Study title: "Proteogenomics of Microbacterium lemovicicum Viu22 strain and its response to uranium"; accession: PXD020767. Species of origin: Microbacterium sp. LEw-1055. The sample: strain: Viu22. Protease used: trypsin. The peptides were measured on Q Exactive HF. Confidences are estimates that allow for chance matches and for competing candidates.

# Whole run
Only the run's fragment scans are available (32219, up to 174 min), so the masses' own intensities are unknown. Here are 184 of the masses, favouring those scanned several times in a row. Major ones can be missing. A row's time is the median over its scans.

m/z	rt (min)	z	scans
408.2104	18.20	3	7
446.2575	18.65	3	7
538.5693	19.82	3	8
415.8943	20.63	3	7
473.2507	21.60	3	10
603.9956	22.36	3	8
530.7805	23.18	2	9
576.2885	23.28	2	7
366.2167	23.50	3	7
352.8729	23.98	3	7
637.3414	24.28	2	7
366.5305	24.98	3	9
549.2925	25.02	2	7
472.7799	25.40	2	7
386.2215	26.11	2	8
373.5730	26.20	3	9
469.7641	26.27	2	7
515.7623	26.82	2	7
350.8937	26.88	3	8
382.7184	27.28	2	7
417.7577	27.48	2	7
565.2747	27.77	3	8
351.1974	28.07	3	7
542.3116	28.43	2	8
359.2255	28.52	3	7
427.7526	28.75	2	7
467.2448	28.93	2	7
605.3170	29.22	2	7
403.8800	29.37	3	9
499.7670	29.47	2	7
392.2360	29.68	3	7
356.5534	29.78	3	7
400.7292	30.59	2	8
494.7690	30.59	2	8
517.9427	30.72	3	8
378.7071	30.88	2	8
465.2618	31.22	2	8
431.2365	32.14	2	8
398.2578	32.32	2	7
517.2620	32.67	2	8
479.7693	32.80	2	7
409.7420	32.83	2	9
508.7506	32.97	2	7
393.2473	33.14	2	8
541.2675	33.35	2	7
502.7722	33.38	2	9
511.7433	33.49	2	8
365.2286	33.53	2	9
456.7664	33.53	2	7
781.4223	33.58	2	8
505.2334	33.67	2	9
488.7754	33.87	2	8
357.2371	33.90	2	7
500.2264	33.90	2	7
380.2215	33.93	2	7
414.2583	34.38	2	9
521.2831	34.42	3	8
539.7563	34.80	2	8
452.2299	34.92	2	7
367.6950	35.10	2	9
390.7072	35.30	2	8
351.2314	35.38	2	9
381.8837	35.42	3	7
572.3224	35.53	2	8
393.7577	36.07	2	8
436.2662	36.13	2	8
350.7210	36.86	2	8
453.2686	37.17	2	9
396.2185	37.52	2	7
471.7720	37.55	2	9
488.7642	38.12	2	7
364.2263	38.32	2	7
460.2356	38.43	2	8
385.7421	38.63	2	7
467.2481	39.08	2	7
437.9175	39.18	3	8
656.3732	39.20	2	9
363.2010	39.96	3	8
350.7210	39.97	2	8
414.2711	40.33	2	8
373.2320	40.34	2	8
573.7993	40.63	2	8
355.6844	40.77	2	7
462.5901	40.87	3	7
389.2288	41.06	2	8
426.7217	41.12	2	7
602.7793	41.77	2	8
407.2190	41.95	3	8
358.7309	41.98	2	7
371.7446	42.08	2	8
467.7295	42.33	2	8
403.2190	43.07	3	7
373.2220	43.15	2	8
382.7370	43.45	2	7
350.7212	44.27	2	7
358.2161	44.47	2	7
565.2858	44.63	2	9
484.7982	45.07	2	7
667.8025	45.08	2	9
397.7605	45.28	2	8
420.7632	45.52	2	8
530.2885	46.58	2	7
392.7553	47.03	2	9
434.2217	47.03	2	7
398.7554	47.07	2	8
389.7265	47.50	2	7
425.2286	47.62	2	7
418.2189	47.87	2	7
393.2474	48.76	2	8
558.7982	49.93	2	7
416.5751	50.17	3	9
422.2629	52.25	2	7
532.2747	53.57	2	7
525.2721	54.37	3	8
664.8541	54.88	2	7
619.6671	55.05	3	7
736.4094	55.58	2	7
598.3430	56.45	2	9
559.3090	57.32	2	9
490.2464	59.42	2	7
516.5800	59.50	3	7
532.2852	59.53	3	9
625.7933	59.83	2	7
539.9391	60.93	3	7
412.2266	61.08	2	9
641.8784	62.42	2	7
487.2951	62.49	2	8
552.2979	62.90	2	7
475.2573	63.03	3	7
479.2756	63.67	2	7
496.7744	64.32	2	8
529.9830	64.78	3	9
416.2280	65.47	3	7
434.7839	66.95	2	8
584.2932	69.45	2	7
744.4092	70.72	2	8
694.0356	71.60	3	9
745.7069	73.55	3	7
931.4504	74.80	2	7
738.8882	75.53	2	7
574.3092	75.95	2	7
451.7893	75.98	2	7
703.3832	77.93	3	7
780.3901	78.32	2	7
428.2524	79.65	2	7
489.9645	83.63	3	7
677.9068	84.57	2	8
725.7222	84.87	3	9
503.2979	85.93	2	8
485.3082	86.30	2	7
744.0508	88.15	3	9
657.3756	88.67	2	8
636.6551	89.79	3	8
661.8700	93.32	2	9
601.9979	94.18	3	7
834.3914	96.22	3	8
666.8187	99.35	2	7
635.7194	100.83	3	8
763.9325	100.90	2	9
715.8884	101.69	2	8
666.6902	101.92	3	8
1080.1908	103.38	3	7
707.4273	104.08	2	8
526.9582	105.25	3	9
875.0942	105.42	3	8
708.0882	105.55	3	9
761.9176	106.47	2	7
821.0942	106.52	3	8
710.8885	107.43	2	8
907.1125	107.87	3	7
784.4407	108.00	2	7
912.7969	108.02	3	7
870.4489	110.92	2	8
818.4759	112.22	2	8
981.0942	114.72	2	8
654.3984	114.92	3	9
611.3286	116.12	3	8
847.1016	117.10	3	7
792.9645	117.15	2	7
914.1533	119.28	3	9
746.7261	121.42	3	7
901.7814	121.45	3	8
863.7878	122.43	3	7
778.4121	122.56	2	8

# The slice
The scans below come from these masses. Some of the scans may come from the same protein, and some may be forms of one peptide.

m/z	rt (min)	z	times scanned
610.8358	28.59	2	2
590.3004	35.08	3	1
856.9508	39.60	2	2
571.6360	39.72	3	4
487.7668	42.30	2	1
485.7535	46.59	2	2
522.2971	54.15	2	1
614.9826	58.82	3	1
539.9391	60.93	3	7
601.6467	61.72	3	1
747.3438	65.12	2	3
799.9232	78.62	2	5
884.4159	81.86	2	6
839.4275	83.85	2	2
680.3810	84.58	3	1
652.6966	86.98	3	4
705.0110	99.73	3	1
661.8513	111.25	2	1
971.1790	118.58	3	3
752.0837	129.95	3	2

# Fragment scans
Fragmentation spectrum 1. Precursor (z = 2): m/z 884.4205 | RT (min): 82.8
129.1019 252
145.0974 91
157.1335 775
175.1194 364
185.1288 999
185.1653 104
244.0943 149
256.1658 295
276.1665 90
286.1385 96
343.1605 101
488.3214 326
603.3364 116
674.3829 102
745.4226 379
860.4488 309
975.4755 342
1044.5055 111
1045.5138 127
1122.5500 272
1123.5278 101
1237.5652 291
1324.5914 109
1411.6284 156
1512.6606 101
Possible sequences:
- ALATSSDFDDAADLVTR (prob. 0.99)
Peak labels:
y1	175.1194
y2	276.1665
y4	488.3214
y6	674.3829
y7	745.4226
y8	860.4488
y9	975.4755
y10	1122.5500
y11	1237.5652
y12	1324.5914
y13	1411.6284
b2	185.1288
b3	256.1658
a2	157.1335

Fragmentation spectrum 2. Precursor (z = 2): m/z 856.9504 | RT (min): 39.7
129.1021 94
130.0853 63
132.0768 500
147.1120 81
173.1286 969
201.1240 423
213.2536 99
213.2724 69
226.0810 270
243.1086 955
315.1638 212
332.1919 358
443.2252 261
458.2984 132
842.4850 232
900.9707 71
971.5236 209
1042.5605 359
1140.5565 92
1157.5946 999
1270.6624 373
Possible sequences:
- SLNQIDAENNRPTLK (prob. 0.99)
Peak labels:
y1	147.1120
y4	458.2984
y7	842.4850
y8	971.5236
y9	1042.5605
y10	1157.5946
y11	1270.6624
b2	201.1240
b3	315.1638
b4	443.2252
y1-H2O	129.1021
y1-NH3	130.0853
y10-NH3	1140.5565
a2	173.1286
internal-NQ	243.1086

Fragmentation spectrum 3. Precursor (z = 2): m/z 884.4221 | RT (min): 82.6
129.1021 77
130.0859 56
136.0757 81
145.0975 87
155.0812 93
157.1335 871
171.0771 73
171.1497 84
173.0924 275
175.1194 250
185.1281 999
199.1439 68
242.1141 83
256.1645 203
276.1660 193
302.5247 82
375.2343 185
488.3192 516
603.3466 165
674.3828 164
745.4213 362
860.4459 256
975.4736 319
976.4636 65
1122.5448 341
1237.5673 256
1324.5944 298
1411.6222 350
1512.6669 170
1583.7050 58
The same precursor as scan 1 and at about the same time. Recurring here: scan 1's y6, y7, y8, y9, y10, y11, y12 and y13.
Possible sequences:
- ALATSSDFDDAADLVTR (prob. 0.99)
Peak labels:
y1	175.1194
y2	276.1660
y3	375.2343
y4	488.3192
y5	603.3466
y6	674.3828
y7	745.4213
y8	860.4459
y9	975.4736
y10	1122.5448
y11	1237.5673
y12	1324.5944
y13	1411.6222
y14	1512.6669
y15	1583.7050
b2	185.1281
b3	256.1645
a2	157.1335
internal-AT-CO	145.0975
internal-AT-H2O	155.0812
internal-AT	173.0924

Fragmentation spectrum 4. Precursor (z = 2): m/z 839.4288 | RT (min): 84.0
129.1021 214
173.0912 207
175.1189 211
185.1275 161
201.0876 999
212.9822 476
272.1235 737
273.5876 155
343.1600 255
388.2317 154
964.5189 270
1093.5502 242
Possible sequences:
- AEAALEEYTAQLAAAR (prob. 0.90)
Peak labels:
y1	175.1189
y4	388.2317
y9	964.5189
y10	1093.5502
b2	201.0876
b3	272.1235
b4	343.1600
a2	173.0912
internal-AL	185.1275

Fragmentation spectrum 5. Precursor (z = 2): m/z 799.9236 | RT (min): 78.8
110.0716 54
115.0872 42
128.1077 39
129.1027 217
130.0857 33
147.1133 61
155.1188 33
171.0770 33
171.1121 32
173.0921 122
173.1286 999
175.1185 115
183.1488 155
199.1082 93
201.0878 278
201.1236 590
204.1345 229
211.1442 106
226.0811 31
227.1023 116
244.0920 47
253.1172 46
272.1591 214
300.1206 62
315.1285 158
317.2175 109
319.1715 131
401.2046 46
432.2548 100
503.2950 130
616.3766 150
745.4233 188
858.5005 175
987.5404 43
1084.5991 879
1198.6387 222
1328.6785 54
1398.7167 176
Possible sequences:
- TVAENPELELALGSR (prob. 0.99)
Peak labels:
y1	175.1185
y3	319.1715
y4	432.2548
y5	503.2950
y6	616.3766
y7	745.4233
y8	858.5005
y9	987.5404
y10	1084.5991
y11	1198.6387
y13	1398.7167
b2	201.1236
b3	272.1591
b4	401.2046
a2	173.1286
internal-VA	171.1121
internal-AE-CO	173.0921
internal-PE-CO	199.1082
internal-AE	201.0878
internal-EN-H2O	226.0811
internal-PE	227.1023
internal-EN	244.0920
internal-AEN	315.1285

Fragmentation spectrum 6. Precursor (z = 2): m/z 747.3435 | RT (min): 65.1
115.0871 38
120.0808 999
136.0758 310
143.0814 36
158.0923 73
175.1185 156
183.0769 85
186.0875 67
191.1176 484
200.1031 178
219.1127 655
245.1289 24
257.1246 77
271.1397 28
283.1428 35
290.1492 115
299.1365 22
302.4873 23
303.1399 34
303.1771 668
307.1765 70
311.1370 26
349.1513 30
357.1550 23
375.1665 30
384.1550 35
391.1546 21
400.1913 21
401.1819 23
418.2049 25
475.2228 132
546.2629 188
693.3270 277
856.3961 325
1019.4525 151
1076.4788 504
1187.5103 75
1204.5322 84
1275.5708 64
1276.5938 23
Possible sequences:
- FAAQGYYFAGDGAR (prob. 0.99)
Peak labels:
y1	175.1185
y3	303.1771
y6	546.2629
y7	693.3270
y8	856.3961
y11	1204.5322
y12	1275.5708
b2	219.1127
b3	290.1492
b4	418.2049
b5	475.2228
b9	1019.4525
b10	1076.4788
y1-NH3	158.0923
y11-NH3	1187.5103
b4-H2O	400.1913
b4-NH3	401.1819
a2	191.1176
internal-AA-CO	115.0871
internal-AA	143.0814
internal-QG	186.0875
internal-AQ	200.1031
internal-AQG	257.1246
internal-AAQ	271.1397
internal-YF-CO	283.1428
internal-YF	311.1370
internal-QGY	349.1513
internal-GYY	384.1550
imm. F	120.0808
imm. Y	136.0758

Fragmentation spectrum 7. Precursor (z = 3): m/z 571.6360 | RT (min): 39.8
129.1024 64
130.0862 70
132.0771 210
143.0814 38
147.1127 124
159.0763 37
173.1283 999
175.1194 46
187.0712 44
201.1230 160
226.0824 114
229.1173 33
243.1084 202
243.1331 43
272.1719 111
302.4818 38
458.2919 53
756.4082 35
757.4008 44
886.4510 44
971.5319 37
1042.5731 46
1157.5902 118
The same neutral mass as scan 2, at another charge and at about the same time. Shared peaks include that scan's b2, y1, y4, y8, y9 and y10.
Possible sequences:
- SLNQIDAENNRPTLK (prob. 0.90)
Peak labels:
y1	147.1127
y4	458.2919
y8	971.5319
y9	1042.5731
y10	1157.5902
b2	201.1230
y1-H2O	129.1024
y1-NH3	130.0862
a2	173.1283
internal-DA-CO	159.0763
internal-DA	187.0712
internal-ID	229.1173
internal-NQ	243.1084

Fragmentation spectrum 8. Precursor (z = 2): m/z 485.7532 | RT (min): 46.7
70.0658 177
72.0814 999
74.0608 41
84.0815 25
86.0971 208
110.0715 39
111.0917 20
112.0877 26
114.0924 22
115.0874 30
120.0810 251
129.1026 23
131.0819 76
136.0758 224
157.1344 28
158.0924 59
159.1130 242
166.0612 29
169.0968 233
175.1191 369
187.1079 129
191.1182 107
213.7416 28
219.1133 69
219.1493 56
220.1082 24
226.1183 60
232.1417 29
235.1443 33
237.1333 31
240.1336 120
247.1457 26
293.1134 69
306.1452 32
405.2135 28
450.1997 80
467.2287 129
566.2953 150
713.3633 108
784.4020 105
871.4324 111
Possible sequences:
- VSAFVYER (prob. 0.99)
Peak labels:
y1	175.1191
y3	467.2287
y4	566.2953
y5	713.3633
y6	784.4020
y7	871.4324
b2	187.1079
b4	405.2135
y1-NH3	158.0924
y3-NH3	450.1997
b2-H2O	169.0968
b3-H2O	240.1336
a2	159.1130
internal-AF-CO	191.1182
internal-AF	219.1133
internal-FV-CO	219.1493
internal-FV	247.1457
internal-YE	293.1134
internal-SAF	306.1452
imm. V	72.0814
imm. R-NH3	112.0877
imm. F	120.0810
imm. Y	136.0758

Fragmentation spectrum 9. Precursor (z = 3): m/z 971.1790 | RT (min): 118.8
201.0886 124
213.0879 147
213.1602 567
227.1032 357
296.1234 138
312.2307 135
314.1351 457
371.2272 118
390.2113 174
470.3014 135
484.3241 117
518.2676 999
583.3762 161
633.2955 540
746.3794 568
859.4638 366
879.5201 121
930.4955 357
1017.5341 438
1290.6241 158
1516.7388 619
Possible sequences:
- IVVTGIGATSPIGGTAPESWSALLDGASGAR (prob. 0.90)
Peak labels:
y4	390.2113
y6	518.2676
y7	633.2955
y8	746.3794
y9	859.4638
y10	930.4955
y11	1017.5341
y15	1516.7388
b2	213.1602
b3	312.2307
b5	470.3014
b6	583.3762
internal-PE	227.1032
internal-PES-H2O	296.1234
internal-PES	314.1351
internal-VTGI	371.2272

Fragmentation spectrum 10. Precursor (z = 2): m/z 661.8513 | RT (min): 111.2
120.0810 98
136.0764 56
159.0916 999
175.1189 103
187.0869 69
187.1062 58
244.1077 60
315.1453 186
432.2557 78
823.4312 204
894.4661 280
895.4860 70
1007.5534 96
Possible sequences:
- AGWLAYVESLGR picked at isotope +1 (prob. 0.90)
Peak labels:
y1	175.1189
y4	432.2557
y7	823.4312
y8	894.4661
y9	1007.5534
b3	315.1453
internal-GW	244.1077
imm. Y	136.0764
imm. W	159.0916

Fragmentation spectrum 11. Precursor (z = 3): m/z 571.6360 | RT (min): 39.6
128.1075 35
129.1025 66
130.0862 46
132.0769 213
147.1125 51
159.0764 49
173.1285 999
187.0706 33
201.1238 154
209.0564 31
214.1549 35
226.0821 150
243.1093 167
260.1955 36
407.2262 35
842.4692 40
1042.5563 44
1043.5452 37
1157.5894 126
Same precursor as scan 7 and at about the same time. Shared peaks include that scan's b2, y1, y9 and y10.
Possible sequences:
- SLNQIDAENNRPTLK (prob. 0.90)
Peak labels:
y1	147.1125
y2	260.1955
y7	842.4692
y9	1042.5563
y10	1157.5894
b2	201.1238
y1-H2O	129.1025
y1-NH3	130.0862
a2	173.1285
internal-DA-CO	159.0764
internal-DA	187.0706
internal-NQ	243.1093

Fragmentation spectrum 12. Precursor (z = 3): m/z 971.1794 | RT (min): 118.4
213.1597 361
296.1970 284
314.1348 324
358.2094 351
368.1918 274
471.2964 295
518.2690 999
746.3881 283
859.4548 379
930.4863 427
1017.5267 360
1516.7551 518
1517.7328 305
The same precursor as scan 9 and at about the same time. Shared peaks include scan 9's b2, y6, y8, y9, y10, y11 and y15.
Possible sequences:
- IVVTGIGATSPIGGTAPESWSALLDGASGAR (prob. 0.60)
Peak labels:
y6	518.2690
y8	746.3881
y9	859.4548
y10	930.4863
y11	1017.5267
y15	1516.7551
b2	213.1597
internal-PES	314.1348

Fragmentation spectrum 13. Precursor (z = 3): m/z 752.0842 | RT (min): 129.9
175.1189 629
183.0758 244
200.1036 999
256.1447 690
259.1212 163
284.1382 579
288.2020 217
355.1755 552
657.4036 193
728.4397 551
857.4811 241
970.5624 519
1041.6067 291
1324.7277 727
Possible sequences:
- AQLFASGVGVPWALEAQQLLR (prob. 0.90)
Peak labels:
y1	175.1189
y2	288.2020
y5	657.4036
y6	728.4397
y7	857.4811
y8	970.5624
y9	1041.6067
y11	1324.7277
b2	200.1036
b2-NH3	183.0758
internal-PW-CO	256.1447
internal-PW	284.1382
internal-PWA	355.1755

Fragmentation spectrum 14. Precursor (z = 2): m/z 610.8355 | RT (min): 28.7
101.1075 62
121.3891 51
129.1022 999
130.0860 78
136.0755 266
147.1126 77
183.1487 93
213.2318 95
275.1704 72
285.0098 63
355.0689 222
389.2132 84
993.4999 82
Possible sequences:
- KVDGGYLVNGAK (prob. 0.90)
Peak labels:
y1	147.1126
y3	275.1704
y4	389.2132
y10	993.4999
y1-H2O	129.1022
y1-NH3	130.0860
a1	101.1075
imm. Y	136.0755

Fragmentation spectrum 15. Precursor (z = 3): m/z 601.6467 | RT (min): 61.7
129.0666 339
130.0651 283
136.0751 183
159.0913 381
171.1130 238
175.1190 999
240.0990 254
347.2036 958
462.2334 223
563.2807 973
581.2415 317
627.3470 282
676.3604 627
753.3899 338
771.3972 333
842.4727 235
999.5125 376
Possible sequences:
- LRLEDGSVEQITDATR (prob. 0.99)
Peak labels:
y1	175.1190
y3	347.2036
y4	462.2334
y5	563.2807
y6	676.3604
b5	627.3470
b7	771.3972
b9	999.5125
b7-H2O	753.3899

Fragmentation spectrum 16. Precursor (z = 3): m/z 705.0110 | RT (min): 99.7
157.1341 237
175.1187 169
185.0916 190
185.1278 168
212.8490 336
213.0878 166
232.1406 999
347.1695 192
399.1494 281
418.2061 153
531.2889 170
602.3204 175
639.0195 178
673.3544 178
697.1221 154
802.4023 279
Possible sequences:
- EMLALAGQPDADVEAALADGR (prob. 0.90)
Peak labels:
y1	175.1187
y2	232.1406
y3	347.1695
y4	418.2061
y5	531.2889
y6	602.3204
y7	673.3544
y8	802.4023
internal-LA-CO	157.1341
internal-PD-CO	185.0916
internal-LA	185.1278
internal-PD	213.0878
internal-PDAD	399.1494

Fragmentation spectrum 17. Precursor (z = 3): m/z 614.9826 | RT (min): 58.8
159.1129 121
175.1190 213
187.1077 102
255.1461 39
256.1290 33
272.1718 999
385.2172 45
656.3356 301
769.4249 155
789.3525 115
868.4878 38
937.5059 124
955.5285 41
Possible sequences:
- RIDGVDLVSVSSGGNDPR (prob. 0.90)
Peak labels:
y1	175.1190
y2	272.1718
y8	789.3525
b3	385.2172
b6	656.3356
b7	769.4249
b8	868.4878
b9	955.5285
y2-NH3	255.1461
b9-H2O	937.5059
internal-VS-CO	159.1129
internal-VS	187.1077

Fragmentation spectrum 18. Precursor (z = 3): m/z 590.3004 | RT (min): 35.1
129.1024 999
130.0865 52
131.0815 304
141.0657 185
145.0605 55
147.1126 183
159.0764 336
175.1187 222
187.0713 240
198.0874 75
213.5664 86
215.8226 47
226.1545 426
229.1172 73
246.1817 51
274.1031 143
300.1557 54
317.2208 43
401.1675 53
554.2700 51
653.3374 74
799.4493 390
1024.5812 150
Possible sequences:
- ASGELDGDPKPFTHAVK (prob. 0.90)
Peak labels:
y1	147.1126
y2	246.1817
y3	317.2208
y7	799.4493
y9	1024.5812
b2	159.0764
y1-H2O	129.1024
y1-NH3	130.0865
b2-H2O	141.0657
b3-H2O	198.0874
a2	131.0815
internal-SG	145.0605
internal-GE	187.0713
internal-PK	226.1545
internal-LD	229.1172
internal-SGE	274.1031
internal-GEL	300.1557
internal-LDGD	401.1675
internal-PFTHA	554.2700
internal-PFTHAV	653.3374

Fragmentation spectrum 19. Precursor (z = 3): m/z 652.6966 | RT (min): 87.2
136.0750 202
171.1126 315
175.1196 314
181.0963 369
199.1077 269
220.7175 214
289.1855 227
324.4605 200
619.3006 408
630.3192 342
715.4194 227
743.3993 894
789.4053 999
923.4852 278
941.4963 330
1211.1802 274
Possible sequences:
- GRETSVIPTIIGLSQDAAK (prob. 0.90)
Peak labels:
y3	289.1855
y6	619.3006
y8	789.4053
b6	630.3192
b7	743.3993
b9	941.4963
b9-H2O	923.4852
internal-IG	171.1126
internal-PT-H2O	181.0963
internal-PT	199.1077

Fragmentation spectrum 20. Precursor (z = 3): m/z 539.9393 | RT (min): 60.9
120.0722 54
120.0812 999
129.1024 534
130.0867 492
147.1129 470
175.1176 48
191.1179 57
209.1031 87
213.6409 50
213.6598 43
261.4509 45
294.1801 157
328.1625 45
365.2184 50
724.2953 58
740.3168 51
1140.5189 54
Possible sequences:
- HADRDEPFTALAFK (prob. 0.90)
Peak labels:
y1	147.1129
y2	294.1801
y3	365.2184
b2	209.1031
b6	724.2953
b10	1140.5189
y1-H2O	129.1024
y1-NH3	130.0867
imm. F	120.0812

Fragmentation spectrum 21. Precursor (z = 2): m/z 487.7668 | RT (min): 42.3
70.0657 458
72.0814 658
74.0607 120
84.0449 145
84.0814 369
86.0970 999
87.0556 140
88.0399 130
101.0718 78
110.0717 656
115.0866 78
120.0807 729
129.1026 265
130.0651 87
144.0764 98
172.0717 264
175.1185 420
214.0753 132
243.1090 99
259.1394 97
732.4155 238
Possible sequences:
- NGATELLTR (prob. 0.45)
Peak labels:
y1	175.1185
y6	732.4155
b2	172.0717
b3	243.1090
y2-NH3	259.1394
a1	87.0556
a2	144.0764
imm. T	74.0607
imm. E-H2O	84.0449
imm. L/I	86.0970

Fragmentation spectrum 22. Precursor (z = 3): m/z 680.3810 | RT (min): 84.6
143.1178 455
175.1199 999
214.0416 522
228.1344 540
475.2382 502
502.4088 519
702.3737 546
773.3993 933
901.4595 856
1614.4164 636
Possible sequences:
- AEKLQLLNQVQAINWNR picked at isotope +1 (prob. 0.90)
Peak labels:
y1	175.1199
y3	475.2382
y5	702.3737
y6	773.3993
y7	901.4595
internal-LN	228.1344

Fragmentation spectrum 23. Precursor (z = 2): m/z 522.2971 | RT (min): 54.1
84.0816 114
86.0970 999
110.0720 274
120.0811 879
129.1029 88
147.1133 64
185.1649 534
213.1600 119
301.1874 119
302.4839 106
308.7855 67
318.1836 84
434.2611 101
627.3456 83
Possible sequences:
- LGFVPGATPGK (prob. 0.90)
Peak labels:
y1	147.1133
y3	301.1874
y7	627.3456
b3	318.1836
y1-H2O	129.1029
imm. K-NH3	84.0816
imm. L/I	86.0970
imm. F	120.0811

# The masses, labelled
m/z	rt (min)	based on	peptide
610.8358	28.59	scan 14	KVDGGYLVNGAK
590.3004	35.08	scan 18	ASGELDGDPKPFTHAVK
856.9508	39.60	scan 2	SLNQIDAENNRPTLK
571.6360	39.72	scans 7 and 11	SLNQIDAENNRPTLK
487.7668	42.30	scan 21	NGATELLTR (only a guess)
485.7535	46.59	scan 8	VSAFVYER
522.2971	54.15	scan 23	LGFVPGATPGK
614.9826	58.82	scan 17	RIDGVDLVSVSSGGNDPR
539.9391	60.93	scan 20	HADRDEPFTALAFK
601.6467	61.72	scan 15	LRLEDGSVEQITDATR
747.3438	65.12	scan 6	FAAQGYYFAGDGAR
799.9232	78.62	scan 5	TVAENPELELALGSR
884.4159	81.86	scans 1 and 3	ALATSSDFDDAADLVTR
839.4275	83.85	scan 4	AEAALEEYTAQLAAAR
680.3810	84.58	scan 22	AEKLQLLNQVQAINWNR picked at isotope +1
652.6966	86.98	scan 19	GRETSVIPTIIGLSQDAAK
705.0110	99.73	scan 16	EMLALAGQPDADVEAALADGR
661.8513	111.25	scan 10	AGWLAYVESLGR picked at isotope +1
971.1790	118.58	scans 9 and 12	IVVTGIGATSPIGGTAPESWSALLDGASGAR
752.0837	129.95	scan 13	AQLFASGVGVPWALEAQQLLR